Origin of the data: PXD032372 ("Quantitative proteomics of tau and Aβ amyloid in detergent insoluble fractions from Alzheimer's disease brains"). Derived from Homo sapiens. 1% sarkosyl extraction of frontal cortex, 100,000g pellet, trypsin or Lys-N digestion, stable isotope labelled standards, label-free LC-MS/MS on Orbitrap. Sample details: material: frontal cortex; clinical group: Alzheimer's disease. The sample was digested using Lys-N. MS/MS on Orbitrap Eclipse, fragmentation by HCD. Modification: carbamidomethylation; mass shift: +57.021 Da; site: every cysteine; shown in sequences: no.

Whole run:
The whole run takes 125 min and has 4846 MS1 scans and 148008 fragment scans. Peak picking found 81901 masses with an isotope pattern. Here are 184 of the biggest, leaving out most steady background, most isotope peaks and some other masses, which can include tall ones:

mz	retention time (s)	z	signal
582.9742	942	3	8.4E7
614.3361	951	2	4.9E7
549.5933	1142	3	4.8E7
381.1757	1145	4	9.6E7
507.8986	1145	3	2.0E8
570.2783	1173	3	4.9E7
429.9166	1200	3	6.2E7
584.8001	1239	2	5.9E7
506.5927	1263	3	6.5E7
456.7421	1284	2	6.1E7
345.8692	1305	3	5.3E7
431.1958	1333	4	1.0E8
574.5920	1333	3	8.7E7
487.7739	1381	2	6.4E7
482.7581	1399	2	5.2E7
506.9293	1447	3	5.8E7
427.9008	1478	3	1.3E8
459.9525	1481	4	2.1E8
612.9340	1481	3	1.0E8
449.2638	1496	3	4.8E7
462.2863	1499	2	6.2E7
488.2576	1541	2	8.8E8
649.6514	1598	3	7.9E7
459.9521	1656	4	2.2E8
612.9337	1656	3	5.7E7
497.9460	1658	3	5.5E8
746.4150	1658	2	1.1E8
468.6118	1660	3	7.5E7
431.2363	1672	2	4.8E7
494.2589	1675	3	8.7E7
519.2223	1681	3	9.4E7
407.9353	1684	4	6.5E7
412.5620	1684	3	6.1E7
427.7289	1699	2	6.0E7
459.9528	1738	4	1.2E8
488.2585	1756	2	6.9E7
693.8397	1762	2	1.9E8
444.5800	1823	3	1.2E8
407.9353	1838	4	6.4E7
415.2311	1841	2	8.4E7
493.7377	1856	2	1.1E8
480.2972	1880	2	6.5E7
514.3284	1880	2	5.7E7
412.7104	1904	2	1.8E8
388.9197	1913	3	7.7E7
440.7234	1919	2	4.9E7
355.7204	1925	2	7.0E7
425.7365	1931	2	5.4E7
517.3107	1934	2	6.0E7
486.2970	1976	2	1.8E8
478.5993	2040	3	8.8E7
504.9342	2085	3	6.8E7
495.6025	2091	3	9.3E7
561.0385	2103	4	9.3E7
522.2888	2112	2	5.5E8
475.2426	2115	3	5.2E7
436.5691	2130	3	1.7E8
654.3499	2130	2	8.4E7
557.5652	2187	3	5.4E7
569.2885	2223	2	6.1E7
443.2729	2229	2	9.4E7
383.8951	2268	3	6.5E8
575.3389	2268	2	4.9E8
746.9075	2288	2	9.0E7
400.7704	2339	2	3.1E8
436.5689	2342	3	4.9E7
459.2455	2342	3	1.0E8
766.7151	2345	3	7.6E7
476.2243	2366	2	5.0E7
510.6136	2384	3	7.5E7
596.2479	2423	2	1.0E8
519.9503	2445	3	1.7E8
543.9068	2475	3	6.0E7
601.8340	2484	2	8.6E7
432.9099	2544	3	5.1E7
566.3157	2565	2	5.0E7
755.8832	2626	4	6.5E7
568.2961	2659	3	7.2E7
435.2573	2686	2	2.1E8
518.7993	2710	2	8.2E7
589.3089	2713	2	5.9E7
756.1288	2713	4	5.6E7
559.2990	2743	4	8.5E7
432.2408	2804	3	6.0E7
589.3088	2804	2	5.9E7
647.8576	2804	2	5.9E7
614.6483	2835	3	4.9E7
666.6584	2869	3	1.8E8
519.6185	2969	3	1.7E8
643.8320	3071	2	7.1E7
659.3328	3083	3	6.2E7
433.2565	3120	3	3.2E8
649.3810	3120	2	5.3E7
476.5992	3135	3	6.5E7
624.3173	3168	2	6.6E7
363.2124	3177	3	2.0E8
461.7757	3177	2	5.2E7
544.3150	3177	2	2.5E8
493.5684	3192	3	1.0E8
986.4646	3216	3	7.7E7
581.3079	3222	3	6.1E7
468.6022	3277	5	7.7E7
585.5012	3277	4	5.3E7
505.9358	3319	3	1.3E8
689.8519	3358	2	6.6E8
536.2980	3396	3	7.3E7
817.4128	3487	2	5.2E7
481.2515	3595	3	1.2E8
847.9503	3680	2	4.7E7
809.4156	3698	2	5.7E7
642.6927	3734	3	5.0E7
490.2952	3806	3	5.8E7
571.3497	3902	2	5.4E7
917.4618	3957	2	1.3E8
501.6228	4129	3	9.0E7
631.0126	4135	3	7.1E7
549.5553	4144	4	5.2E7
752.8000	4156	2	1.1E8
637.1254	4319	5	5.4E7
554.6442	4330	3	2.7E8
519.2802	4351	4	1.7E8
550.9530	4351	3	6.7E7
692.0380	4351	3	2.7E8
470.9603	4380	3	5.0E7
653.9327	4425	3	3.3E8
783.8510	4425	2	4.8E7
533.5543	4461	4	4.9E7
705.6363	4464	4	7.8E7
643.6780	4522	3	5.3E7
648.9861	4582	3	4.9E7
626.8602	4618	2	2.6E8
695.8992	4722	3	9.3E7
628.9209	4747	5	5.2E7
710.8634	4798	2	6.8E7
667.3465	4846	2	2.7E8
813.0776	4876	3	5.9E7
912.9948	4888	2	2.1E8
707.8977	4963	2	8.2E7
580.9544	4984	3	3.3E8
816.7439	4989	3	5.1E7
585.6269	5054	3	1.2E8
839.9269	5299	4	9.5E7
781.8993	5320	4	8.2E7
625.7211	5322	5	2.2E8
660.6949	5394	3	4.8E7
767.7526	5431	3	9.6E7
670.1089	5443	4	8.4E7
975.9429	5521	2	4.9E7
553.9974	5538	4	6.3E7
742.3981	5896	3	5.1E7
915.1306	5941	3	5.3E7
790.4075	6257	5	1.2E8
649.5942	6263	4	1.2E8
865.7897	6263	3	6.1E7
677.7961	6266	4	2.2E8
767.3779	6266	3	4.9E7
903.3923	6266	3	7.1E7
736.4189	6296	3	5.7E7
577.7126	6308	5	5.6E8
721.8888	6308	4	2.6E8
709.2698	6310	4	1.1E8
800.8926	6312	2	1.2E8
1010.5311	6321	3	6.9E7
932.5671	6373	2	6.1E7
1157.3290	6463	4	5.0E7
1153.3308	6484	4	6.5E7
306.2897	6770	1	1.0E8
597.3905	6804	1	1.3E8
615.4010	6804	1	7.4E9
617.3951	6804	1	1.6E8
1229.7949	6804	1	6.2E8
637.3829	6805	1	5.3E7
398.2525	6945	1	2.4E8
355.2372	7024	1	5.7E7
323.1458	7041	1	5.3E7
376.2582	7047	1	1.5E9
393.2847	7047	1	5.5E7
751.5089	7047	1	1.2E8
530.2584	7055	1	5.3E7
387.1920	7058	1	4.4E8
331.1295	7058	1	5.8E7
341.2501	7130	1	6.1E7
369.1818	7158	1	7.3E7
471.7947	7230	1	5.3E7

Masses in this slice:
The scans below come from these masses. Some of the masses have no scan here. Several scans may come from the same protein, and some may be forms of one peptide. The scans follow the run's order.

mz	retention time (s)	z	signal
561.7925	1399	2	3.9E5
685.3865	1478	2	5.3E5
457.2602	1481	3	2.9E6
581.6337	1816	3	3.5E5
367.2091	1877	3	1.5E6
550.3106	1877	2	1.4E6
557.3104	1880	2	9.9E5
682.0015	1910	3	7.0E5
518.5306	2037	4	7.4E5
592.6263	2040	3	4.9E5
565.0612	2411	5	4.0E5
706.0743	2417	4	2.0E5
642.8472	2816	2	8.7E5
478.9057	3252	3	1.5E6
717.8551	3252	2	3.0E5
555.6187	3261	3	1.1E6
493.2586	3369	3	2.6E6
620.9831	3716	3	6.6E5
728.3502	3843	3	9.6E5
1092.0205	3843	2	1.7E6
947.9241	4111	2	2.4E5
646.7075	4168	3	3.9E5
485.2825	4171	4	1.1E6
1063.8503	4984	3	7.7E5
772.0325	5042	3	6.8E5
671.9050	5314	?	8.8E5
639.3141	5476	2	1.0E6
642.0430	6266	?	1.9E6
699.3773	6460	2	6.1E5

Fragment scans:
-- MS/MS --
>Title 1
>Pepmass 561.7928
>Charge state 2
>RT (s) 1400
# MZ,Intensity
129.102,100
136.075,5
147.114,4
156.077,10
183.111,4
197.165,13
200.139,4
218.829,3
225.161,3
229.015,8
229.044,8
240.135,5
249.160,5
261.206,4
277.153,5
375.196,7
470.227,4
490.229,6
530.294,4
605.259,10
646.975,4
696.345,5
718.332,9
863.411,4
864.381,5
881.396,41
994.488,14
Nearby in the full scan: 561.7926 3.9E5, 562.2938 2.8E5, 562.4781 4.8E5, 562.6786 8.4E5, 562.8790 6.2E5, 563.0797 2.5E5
Best hit: KIYIDDNNK
Match confidence: 99%
Labelled peaks:
129.102	y1-H2O
136.075	immonium Y
147.114	y1
225.161	b2-NH3
375.196	y3
490.229	y4
605.259	y5
718.332	y6
864.381	y7-NH3
881.396	y7
994.488	y8

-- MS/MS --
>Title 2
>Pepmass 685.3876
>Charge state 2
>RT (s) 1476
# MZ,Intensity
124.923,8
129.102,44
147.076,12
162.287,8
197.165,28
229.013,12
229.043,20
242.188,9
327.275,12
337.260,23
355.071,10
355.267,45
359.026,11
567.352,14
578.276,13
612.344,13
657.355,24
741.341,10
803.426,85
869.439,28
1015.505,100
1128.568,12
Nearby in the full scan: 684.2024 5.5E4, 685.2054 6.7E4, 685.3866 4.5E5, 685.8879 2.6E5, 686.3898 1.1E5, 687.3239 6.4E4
Best hit: KLIPDPKSESKQ
Match confidence: 90%
Labelled peaks:
147.076	y1
242.188	b2
327.275	a3
337.260	b3-H2O
355.267	b3
567.352	b5
578.276	y5
612.344	b11^2+
657.355	PKSESK internal
803.426	y7
1015.505	y9
1128.568	y10

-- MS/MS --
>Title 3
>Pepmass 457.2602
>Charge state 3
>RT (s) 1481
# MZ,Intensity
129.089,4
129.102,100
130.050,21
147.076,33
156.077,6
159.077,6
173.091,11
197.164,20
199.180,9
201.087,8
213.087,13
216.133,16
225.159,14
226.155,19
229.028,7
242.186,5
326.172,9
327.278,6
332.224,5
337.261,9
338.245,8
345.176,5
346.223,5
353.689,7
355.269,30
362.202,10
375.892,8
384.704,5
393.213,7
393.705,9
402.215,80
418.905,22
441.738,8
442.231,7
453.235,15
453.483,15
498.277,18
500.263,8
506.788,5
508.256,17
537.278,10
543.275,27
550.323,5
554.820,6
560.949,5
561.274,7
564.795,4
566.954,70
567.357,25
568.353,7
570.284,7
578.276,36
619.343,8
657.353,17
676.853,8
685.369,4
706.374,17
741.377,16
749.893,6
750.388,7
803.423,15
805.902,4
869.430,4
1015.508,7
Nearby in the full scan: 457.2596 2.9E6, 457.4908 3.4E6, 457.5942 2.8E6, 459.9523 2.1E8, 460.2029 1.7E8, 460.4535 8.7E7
The same neutral mass as scan 2, in a different charge state and at about the same time. Recurring here: that scan's b2, b3, y1, y5, y7 and y9.
Best hit: KLIPDPKSESKQ
Match confidence: 99%
Labelled peaks:
130.050	y1-NH3
147.076	y1
173.091	y3-NH3^2+
213.087	PD internal
216.133	KS internal
225.159	b2-NH3
226.155	PK internal
242.186	b2
326.172	IPD internal
327.278	a3
337.261	b3-H2O
338.245	b3-NH3
345.176	y3-NH3
353.689	y6^2+
355.269	b3
362.202	y3
393.213	y7-H2O^2+
393.705	y7-NH3^2+
402.215	y7^2+
442.231	PKSE internal
508.256	y9^2+
550.323	b5-NH3
564.795	y10^2+
578.276	y5
657.353	PKSESK internal
706.374	y6
803.423	y7
1015.508	y9

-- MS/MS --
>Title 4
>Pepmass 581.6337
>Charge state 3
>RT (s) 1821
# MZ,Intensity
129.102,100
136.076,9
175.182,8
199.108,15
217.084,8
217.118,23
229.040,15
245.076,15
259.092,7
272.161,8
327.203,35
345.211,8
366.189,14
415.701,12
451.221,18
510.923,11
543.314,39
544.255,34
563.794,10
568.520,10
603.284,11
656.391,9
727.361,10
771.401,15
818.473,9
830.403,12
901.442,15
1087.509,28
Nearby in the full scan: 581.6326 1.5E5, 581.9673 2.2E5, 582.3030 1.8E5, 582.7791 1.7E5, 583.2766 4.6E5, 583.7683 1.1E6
Best hit: KRSAEEEAADLPTKPT
Match confidence: 90%
Labelled peaks:
199.108	y2-H2O
217.118	y2
259.092	EE internal
272.161	y5^2+
327.203	y3-H2O
345.211	y3
415.701	b7^2+
451.221	b8^2+
543.314	y5
544.255	b10^2+
656.391	y6
830.403	b7
901.442	b8
1087.509	b10

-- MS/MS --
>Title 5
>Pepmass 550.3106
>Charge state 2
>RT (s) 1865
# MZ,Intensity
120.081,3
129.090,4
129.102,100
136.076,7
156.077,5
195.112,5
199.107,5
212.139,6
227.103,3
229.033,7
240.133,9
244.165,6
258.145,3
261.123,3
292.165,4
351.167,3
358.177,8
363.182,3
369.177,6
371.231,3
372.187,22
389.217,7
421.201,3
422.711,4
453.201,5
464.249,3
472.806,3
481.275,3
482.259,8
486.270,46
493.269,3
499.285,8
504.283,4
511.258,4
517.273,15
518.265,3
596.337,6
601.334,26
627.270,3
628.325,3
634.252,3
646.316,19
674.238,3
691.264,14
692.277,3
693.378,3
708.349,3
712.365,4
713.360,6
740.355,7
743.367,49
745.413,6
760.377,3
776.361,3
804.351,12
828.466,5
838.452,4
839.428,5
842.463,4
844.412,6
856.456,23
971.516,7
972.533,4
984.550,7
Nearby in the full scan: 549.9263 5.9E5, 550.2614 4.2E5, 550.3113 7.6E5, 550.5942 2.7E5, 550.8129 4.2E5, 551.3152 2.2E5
Best hit: KEIQPPYKP
Match confidence: 99%
Labelled peaks:
136.076	immonium Y
240.133	b2-H2O
244.165	y2
258.145	b2
358.177	PPY internal
371.231	b3
389.217	y3-H2O
481.275	b4-H2O
482.259	b4-NH3
486.270	y8^2+
499.285	b4
504.283	y4
596.337	b5
601.334	y5
712.365	y6-NH3
828.466	a7
838.452	b7-H2O
839.428	b7-NH3
842.463	y7
856.456	b7
971.516	y8
984.550	b8
Likely co-fragmented peptide: KM[+15.9949]NEDGLTPEQRVD (3+), giving y4 517.273, b5 634.252, y5 646.316, y6 743.367, b7 804.351, y7 844.412

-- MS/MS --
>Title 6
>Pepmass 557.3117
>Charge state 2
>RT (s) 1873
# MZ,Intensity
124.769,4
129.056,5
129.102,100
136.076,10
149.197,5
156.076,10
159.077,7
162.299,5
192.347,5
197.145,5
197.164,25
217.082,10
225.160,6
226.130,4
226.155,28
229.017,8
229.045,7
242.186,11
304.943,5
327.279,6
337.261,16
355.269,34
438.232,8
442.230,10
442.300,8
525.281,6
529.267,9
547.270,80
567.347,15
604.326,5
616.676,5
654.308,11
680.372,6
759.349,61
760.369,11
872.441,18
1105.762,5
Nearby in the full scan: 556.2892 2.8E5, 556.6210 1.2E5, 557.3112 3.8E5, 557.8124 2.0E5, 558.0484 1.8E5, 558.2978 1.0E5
Relative to scan 3, this peptide measures about 256.15 Da lighter. Recurring here: that scan's b2 and b3. Shifted by that mass: that scan's y7 to 547.270 (y5 here), y9 to 759.349 (y7 here).
Best hit: KLIPDPKSES
Match confidence: 90%
Labelled peaks:
217.082	y2-H2O
225.160	b2-NH3
226.155	PK internal
242.186	b2
337.261	b3-H2O
355.269	b3
438.232	PDPK internal
442.230	PKSE internal
547.270	y5
567.347	b5
654.308	PDPKSE internal
759.349	y7
872.441	y8

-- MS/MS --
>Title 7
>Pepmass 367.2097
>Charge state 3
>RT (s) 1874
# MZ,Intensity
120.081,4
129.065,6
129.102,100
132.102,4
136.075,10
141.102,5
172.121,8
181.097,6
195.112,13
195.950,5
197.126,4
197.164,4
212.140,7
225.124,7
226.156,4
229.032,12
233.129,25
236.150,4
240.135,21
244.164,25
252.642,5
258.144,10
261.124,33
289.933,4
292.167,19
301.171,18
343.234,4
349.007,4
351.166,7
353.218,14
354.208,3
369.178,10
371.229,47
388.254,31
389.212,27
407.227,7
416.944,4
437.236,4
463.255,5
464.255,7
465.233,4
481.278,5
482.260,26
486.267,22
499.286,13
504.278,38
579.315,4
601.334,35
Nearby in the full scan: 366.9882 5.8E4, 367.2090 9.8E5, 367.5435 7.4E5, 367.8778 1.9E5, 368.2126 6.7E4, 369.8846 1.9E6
The same neutral mass as scan 5, at another charge and at about the same time. The peaks in common include scan 5's b2, b3, b4, y2, y4, y5 and y8^2+.
Best hit: KEIQPPYKP
Match confidence: 99%
Labelled peaks:
136.075	immonium Y
195.112	PP internal
226.156	y2-H2O
233.129	PY-CO internal
240.135	b2-H2O
244.164	y2
252.642	y4^2+
258.144	b2
261.124	PY internal
292.167	YK internal
301.171	y5^2+
343.234	a3
353.218	b3-H2O
354.208	b3-NH3
371.229	b3
407.227	y3
481.278	b4-H2O
482.260	b4-NH3
486.267	y8^2+
499.286	b4
504.278	y4
579.315	b5-NH3
601.334	y5

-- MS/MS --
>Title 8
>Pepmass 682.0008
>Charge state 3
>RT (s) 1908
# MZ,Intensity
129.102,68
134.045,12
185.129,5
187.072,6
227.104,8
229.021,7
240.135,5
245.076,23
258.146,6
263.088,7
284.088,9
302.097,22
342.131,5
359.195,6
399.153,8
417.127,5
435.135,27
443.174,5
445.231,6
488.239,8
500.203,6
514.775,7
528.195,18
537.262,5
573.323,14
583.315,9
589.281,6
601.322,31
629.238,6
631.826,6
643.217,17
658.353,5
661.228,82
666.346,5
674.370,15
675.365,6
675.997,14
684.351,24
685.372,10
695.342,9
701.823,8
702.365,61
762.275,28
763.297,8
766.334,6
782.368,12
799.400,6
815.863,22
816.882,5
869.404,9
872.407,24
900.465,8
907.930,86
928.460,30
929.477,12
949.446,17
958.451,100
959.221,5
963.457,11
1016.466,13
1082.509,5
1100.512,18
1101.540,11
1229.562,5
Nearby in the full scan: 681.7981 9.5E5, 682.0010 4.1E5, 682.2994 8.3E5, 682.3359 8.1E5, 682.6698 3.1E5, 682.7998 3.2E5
Best hit: KTALVERDDFSSGTSSRST
Match confidence: 99%
Labelled peaks:
514.775	b9^2+
537.262	y5
631.826	b11^2+
666.346	b12-H2O^2+
675.997	p-H2O^3+
695.342	y7
701.823	y13^2+
766.334	y14^2+
782.368	y8
815.863	y15^2+
869.404	y9
872.407	y16^2+
907.930	y17^2+
949.446	y18-H2O^2+
958.451	y18^2+
1016.466	y10
Likely co-fragmented peptide: KETEITPEDGED (2+), giving y1 134.045, b2 258.146, y2 263.088, b3 359.195, y4 435.135, b4 488.239, b5 601.322, y6 661.228, b6 702.365, y7 762.275, b8 928.460, b10 1100.512, b11 1229.562

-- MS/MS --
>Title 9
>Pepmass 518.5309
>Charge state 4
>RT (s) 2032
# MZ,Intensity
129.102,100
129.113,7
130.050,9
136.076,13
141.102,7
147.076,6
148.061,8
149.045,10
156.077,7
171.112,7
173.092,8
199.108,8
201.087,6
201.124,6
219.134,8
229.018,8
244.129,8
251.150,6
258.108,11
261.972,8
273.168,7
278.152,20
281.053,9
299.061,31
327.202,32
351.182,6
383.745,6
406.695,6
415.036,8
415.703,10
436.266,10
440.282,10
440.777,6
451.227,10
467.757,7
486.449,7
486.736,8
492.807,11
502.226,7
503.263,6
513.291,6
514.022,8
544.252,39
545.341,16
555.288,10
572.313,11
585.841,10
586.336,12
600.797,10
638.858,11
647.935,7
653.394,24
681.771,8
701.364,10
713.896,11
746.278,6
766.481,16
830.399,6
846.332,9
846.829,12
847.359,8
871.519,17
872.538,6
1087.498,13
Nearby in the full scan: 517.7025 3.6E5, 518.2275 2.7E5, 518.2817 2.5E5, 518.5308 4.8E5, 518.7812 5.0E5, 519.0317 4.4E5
Against scan 4, this peptide measures about 328.22 Da heavier. Recurring here: that scan's b7, b7^2+, b8^2+, b10 and b10^2+. Shifted by that mass, divided by the ion's charge: scan 4's y5 to 871.519 (y8 here), y5^2+ to 436.266 (y8^2+ here).
Best hit: KRSAEEEAADLPTKPTKIS
Match confidence: 99%
Labelled peaks:
129.113	immonium R
201.124	y2-H2O
219.134	y2
258.108	AAD internal
273.168	y5^2+
278.152	b5-NH3^2+
327.202	PTK internal
351.182	b6^2+
406.695	b7-H2O^2+
415.703	b7^2+
436.266	y8^2+
451.227	b8^2+
486.736	b9^2+
492.807	y9^2+
514.022	p-H2O^4+
544.252	b10^2+
555.288	b5-NH3
572.313	b5
585.841	y11^2+
600.797	b11^2+
653.394	PTKPTK internal
701.364	b6
830.399	b7
871.519	y8
1087.498	b10

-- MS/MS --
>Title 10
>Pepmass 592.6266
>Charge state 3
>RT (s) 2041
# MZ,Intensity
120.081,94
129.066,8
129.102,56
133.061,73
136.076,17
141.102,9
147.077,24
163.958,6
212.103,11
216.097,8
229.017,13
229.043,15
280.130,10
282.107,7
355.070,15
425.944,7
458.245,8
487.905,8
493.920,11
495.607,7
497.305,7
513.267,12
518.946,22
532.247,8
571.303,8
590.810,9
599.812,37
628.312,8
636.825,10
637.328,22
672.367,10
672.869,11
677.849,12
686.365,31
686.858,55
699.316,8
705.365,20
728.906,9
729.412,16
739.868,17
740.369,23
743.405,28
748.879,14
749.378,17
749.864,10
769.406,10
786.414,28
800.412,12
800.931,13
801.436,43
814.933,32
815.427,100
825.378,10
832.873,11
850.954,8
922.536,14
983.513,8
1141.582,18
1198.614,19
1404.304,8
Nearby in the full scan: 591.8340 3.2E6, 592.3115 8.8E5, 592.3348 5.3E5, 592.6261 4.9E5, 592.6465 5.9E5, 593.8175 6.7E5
Best hit: KNIGRDTPTSAGPNSFN
Match confidence: 90%
Labelled peaks:
120.081	immonium F
133.061	y1
216.097	SAG internal
280.130	y2
571.303	b11^2+
590.810	b12-H2O^2+
599.812	b12^2+
705.365	b14^2+
739.868	b15-H2O^2+
740.369	b15-NH3^2+
748.879	b15^2+
749.378	b15^2+ isotope
983.513	b9
1141.582	b11
1198.614	b12

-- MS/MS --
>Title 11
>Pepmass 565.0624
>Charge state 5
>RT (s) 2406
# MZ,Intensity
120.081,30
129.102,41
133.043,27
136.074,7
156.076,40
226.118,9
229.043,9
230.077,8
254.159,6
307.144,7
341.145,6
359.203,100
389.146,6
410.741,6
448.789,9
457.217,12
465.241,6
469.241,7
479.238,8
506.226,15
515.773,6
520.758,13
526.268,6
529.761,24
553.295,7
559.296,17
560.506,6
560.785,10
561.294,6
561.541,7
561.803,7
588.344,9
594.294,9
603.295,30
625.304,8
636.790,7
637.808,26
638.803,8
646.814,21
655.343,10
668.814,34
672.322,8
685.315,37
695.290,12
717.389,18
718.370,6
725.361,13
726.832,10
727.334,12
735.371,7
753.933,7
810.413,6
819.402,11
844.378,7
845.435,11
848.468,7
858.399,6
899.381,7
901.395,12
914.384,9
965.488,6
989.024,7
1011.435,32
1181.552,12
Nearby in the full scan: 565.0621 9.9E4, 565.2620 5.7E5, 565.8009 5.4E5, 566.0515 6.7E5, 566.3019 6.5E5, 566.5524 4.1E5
Best hit: KRCHEFVTFSCPGADKGPASDDPRS
Match confidence: 90%
Labelled peaks:
120.081	immonium F
133.043	immonium C(cam)
226.118	PGA internal
341.145	PGAD internal
359.203	y3
457.217	y14^3+
469.241	PGADK internal
479.238	b7^2+
520.758	b8-H2O^2+
529.761	b8^2+
594.294	b9-H2O^2+
603.295	b9^2+
636.790	y13^2+
637.808	b10-H2O^2+
646.814	b10^2+
685.315	y14^2+
726.832	b11^2+
727.334	b11^2+ isotope
844.378	y8
858.399	b6
901.395	y9

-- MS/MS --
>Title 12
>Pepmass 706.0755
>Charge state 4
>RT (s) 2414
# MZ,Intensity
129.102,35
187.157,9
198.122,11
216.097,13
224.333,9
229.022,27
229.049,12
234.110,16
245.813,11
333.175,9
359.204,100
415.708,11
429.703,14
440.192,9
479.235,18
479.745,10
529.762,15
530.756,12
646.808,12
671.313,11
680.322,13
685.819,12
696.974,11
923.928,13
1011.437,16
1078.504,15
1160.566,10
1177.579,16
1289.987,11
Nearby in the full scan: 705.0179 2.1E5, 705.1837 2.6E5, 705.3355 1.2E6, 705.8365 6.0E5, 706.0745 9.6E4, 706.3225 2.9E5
The same neutral mass as scan 11, in a different charge state and at about the same time. Shared peaks include that scan's b7^2+, b8^2+, b10^2+ and y3.
Best hit: KRCHEFVTFSCPGADKGPASDDPRS
Match confidence: 60%
Labelled peaks:
359.204	y3
429.703	b6^2+
479.235	b7^2+
529.762	b8^2+
646.808	b10^2+

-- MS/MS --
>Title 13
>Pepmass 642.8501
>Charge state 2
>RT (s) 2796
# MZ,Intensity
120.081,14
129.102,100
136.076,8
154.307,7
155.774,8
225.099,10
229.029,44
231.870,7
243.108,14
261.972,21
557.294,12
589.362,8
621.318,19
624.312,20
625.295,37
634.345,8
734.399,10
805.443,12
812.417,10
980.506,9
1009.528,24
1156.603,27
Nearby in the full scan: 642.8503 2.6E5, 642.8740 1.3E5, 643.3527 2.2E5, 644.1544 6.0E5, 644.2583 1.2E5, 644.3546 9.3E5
Best hit: KFGFAIGSQTTK
Match confidence: 90%
Labelled peaks:
120.081	immonium F
129.102	y1-H2O
621.318	y6
634.345	p-NH3^2+
734.399	y7
805.443	y8
1009.528	y10
1156.603	y11

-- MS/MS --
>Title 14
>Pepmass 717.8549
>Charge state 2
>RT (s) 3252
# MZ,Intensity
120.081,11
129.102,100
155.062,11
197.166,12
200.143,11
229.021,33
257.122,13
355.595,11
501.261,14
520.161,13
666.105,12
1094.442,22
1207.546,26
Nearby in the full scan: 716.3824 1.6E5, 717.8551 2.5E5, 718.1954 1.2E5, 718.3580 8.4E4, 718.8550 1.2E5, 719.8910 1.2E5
Best hit: KVLSLNFSECHT
Match confidence: 90%
Labelled peaks:
120.081	immonium F
257.122	y2
501.261	b9-NH3^2+
1094.442	y9
1207.546	y10

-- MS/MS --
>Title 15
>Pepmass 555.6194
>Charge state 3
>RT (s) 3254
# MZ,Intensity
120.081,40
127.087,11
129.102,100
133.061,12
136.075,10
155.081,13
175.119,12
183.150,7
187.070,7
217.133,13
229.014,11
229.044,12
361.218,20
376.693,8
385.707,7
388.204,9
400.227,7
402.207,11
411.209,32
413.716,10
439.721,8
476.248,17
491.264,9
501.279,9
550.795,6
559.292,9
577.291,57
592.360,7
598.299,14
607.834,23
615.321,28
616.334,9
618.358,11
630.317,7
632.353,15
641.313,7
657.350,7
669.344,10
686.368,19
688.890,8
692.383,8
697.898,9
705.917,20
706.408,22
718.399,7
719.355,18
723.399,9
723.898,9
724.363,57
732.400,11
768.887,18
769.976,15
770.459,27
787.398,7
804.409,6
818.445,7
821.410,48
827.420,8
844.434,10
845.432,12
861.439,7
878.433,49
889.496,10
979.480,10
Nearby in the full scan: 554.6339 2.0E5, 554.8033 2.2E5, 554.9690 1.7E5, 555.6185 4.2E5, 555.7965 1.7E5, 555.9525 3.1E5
Best hit: KCVINATGPFTDSVR
Match confidence: 99%
Labelled peaks:
120.081	immonium F
127.087	GP-CO internal
155.081	GP internal
175.119	y1
361.218	y3
388.204	b3
402.207	y7-H2O^2+
411.209	y7^2+
413.716	b8-H2O^2+
439.721	y8^2+
476.248	y4
501.279	b4
559.292	y5-H2O
577.291	y5
598.299	b5-NH3
615.321	b5
630.317	y12-H2O^2+
669.344	b6-NH3
686.368	b6
724.363	y6
768.887	y14^2+
787.398	b7
821.410	y7
827.420	b8-NH3
844.434	b8
878.433	y8
979.480	y9

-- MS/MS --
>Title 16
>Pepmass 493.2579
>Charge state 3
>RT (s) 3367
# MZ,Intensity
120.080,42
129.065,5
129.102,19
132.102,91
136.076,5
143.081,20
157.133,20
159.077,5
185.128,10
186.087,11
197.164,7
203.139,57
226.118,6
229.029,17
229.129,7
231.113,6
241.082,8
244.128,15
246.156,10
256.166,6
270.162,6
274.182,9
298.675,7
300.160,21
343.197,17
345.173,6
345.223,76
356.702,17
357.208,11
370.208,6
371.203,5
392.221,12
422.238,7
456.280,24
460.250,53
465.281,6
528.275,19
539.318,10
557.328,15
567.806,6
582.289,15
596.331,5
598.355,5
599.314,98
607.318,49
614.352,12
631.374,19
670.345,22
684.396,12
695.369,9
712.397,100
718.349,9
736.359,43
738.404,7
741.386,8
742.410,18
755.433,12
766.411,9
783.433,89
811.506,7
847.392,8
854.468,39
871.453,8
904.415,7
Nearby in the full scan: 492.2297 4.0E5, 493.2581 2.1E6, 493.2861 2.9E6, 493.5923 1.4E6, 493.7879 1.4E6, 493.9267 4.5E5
Best hit: KDVLTGQEFDVRA
Match confidence: 99%
Labelled peaks:
120.080	immonium F
226.118	b2-H2O
229.129	y2-NH3
244.128	b2
246.156	y2
270.162	b5-H2O^2+
298.675	b6-H2O^2+
343.197	b3
345.223	y3
371.203	DVR internal
456.280	b4
460.250	y4
539.318	b5-H2O
557.328	b5
607.318	y5
614.352	b6
718.349	y6-H2O
736.359	y6
742.410	b7
847.392	y7-NH3
871.453	b8
904.415	y8-NH3

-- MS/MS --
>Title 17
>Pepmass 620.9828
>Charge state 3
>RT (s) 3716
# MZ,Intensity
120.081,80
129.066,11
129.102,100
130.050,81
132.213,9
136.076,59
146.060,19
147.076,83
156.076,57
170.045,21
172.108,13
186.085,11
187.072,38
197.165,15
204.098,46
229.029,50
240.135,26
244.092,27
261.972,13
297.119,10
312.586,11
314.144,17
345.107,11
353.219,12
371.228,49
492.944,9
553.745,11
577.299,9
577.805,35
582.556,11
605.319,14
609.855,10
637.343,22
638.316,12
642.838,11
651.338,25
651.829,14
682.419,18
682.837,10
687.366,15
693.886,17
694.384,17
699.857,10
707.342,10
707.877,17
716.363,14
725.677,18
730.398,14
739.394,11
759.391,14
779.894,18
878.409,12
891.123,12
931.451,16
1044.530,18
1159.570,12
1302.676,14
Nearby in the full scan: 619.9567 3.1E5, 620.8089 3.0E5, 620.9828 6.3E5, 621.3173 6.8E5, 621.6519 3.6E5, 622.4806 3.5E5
Best hit: KELPTLKDNDFINEGQ
Match confidence: 90%
Labelled peaks:
120.081	immonium F
129.066	y1-H2O
130.050	y1-NH3
147.076	y1
186.085	y2-H2O
187.072	y2-NH3
204.098	y2
240.135	b2-H2O
353.219	b3-H2O
371.228	b3
577.805	b10^2+
651.338	b11^2+
682.419	b6
707.877	b12^2+

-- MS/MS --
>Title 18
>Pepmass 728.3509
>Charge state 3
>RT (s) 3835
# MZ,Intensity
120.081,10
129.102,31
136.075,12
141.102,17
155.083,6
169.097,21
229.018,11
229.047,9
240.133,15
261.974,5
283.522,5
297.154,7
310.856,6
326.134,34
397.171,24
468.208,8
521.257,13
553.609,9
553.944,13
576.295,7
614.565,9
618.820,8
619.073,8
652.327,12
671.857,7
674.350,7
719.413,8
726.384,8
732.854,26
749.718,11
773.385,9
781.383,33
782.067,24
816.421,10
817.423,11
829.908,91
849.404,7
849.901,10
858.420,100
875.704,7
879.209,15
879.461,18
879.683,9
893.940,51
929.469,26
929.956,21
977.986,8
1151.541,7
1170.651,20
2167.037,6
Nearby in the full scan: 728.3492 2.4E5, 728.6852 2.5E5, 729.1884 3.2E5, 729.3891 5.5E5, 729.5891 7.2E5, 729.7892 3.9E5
Best hit: [+42.0106]-ADPAAGPPPSEGEESTVRFAR
Match confidence: 90%
Labelled peaks:
120.081	immonium F
141.102	PA-CO internal
155.083	GP internal
169.097	PA internal
240.133	PAA internal
297.154	PAAG internal
326.134	b3
397.171	b4
468.208	b5
576.295	y10^2+
652.327	y19^3+
732.854	y13^2+
781.383	y14^2+
829.908	y15^2+
849.901	y16-NH3^2+
858.420	y16^2+
893.940	y17^2+
977.986	y19^2+

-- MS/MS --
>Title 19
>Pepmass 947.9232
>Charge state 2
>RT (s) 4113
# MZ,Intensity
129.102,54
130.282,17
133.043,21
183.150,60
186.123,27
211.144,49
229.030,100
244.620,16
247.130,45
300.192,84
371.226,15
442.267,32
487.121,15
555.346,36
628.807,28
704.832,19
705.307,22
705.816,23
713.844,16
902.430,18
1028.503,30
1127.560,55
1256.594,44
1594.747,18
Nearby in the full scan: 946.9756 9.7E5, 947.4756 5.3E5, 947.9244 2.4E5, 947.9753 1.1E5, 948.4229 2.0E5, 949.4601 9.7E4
Best hit: KDVVIQDDDVECTMVE
Match confidence: 90%
Labelled peaks:
133.043	immonium C(cam)
247.130	y2
442.267	b4
555.346	b5
628.807	b11^2+
1028.503	b9
1127.560	b10
1256.594	b11

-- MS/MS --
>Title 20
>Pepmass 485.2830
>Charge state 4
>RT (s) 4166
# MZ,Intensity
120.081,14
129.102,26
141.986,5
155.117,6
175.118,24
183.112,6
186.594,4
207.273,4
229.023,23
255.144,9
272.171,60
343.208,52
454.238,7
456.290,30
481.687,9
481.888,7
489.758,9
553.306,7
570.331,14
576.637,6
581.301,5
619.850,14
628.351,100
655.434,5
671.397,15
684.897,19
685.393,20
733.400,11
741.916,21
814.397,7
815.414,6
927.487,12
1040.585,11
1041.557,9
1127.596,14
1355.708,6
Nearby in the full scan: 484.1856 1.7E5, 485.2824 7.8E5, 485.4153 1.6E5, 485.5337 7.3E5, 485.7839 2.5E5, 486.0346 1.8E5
Best hit: KSLLTQLRAEDLNIAPR
Match confidence: 99%
Labelled peaks:
175.118	y1
255.144	y2-NH3
272.171	y2
343.208	y3
456.290	y4
553.306	y5-NH3
570.331	y5
628.351	b11^2+
684.897	b12^2+
685.393	b12^2+ isotope
733.400	b13-NH3^2+
741.916	b13^2+
927.487	y8

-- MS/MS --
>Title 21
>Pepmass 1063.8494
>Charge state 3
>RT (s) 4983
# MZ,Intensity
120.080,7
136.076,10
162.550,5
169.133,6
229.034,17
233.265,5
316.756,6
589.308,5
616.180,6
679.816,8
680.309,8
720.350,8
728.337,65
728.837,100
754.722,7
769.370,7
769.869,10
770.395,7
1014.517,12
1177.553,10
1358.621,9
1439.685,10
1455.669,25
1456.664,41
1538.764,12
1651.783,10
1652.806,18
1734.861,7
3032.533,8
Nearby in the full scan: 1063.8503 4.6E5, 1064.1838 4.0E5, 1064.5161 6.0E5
Best hit: KLLSQEEGEYFN[+0.9840]VPVPPEGSEANEELRQ
Match confidence: 50%
Labelled peaks:
120.080	immonium F
136.076	immonium Y
169.133	b3-H2O^2+
679.816	y12^2+
720.350	b12^2+
728.337	y13^2+
728.837	y13^2+ isotope
769.370	y14-NH3^2+
769.869	b13^2+
1014.517	b9
1177.553	b10
1358.621	y12
1439.685	b12
1455.669	y13
1456.664	y13 isotope
1538.764	b13
1651.783	y15
1734.861	b15

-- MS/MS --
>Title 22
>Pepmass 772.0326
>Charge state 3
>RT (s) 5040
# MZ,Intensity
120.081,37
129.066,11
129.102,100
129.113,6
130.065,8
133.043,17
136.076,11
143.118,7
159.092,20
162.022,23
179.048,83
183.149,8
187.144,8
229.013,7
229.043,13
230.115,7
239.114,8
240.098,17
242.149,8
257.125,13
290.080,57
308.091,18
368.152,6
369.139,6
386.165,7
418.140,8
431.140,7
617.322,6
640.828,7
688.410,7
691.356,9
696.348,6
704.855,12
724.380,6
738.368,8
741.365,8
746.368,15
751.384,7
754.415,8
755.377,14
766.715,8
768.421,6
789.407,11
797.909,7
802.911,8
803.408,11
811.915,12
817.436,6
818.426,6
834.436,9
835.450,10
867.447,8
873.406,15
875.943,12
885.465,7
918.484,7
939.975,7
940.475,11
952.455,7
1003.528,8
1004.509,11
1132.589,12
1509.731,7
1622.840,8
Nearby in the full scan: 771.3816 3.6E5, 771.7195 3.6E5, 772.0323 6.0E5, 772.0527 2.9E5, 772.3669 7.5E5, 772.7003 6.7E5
Best hit: KVKQGFWEEFETLQQQEC
Match confidence: 99%
Labelled peaks:
120.081	immonium F
133.043	immonium C(cam)
159.092	immonium W
179.048	y1
242.149	LQ internal
257.125	QQ internal
290.080	y2-H2O
308.091	y2
386.165	QQE internal
418.140	y3-H2O
688.410	b6
696.348	b11-NH3^2+
704.855	b11^2+
746.368	b12-H2O^2+
755.377	b12^2+
802.911	b13-H2O^2+
803.408	b13-NH3^2+
811.915	b13^2+
867.447	b14-NH3^2+
875.943	b14^2+
939.975	b15^2+
940.475	b15^2+ isotope
1003.528	b8
1132.589	b9
1509.731	b12
1622.840	b13

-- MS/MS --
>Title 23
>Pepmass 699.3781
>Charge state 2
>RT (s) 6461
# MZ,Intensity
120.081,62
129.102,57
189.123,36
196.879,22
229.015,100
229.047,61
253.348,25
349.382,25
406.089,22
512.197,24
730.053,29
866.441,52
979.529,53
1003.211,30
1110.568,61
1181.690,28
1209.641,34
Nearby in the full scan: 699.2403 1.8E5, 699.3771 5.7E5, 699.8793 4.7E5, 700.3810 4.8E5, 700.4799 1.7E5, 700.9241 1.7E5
Best hit: KLTDFNFLMVLG
Match confidence: 90%
Labelled peaks:
120.081	immonium F
189.123	y2
866.441	b7
979.529	b8
1110.568	b9
1209.641	b10

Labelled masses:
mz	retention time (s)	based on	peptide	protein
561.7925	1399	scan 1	KIYIDDNNK	PIP4K2A
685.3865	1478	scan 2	KLIPDPKSESKQ	PRKCB
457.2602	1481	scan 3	KLIPDPKSESKQ	PRKCB
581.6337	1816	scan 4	KRSAEEEAADLPTKPT	PCNP
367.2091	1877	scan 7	KEIQPPYKP	PRKCB
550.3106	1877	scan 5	KEIQPPYKP	PRKCB
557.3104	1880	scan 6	KLIPDPKSES	PRKCB
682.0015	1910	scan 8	KTALVERDDFSSGTSSRST	GPD2
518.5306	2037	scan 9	KRSAEEEAADLPTKPTKIS	PCNP
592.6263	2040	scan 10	KNIGRDTPTSAGPNSFN	PCNP
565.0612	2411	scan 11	KRCHEFVTFSCPGADKGPASDDPRS	PRKCB
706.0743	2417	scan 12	KRCHEFVTFSCPGADKGPASDDPRS (uncertain)	PRKCB, if the peptide is right
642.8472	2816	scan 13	KFGFAIGSQTTK	PCNP
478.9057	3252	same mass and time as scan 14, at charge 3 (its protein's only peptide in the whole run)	KVLSLNFSECHT	G3BP2 (rests on one peptide)
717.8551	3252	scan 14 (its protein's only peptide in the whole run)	KVLSLNFSECHT	G3BP2 (rests on one peptide)
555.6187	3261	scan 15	KCVINATGPFTDSVR	GPD2
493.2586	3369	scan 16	KDVLTGQEFDVRA	GPD2
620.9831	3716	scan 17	KELPTLKDNDFINEGQ	PIP4K2A
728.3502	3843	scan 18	[+42.0106]-ADPAAGPPPSEGEESTVRFAR	PRKCB
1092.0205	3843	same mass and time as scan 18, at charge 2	[+42.0106]-ADPAAGPPPSEGEESTVRFAR	PRKCB
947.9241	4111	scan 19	KDVVIQDDDVECTMVE	PRKCB (or a close relative)
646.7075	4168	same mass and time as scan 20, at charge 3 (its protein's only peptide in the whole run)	KSLLTQLRAEDLNIAPR	ADO (rests on one peptide)
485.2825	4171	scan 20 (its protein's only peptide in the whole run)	KSLLTQLRAEDLNIAPR	ADO (rests on one peptide)
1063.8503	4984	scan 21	KLLSQEEGEYFN[+0.9840]VPVPPEGSEANEELRQ (uncertain)	PRKCB, if the peptide is right
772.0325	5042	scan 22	KVKQGFWEEFETLQQQEC	PTPN11
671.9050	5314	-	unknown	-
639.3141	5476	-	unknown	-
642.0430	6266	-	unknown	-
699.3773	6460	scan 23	KLTDFNFLMVLG	PRKCB (or a close relative)

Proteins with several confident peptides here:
- Scans 1 and 17: 2 peptides of Phosphatidylinositol 5-phosphate 4-kinase type-2 alpha (PIP4K2A, P48426). These scans cover residues 228-252 of its 406 residues.
- Scans 2, 3, 5, 6, 7, 11, 18, 19 and 23: 7 peptides of Protein kinase C beta type (PRKCB, P05771). These scans cover residues 2-22, 76-100, 199-210, 338-349, 375-390 and 611-619 of its 671 residues. 2 of the peptides could also come from a close relative. Scans 12 and 21 may belong here too.
- Scans 4, 9, 10 and 13: 4 peptides of PEST proteolytic signal-containing nuclear protein (PCNP, Q8WW12). These scans cover residues 51-81 and 133-149 of its 178 residues.
- Scans 8, 15 and 16: 3 peptides of Glycerol-3-phosphate dehydrogenase, mitochondrial (GPD2, P43304). These scans cover residues 94-112 and 271-298 of its 727 residues.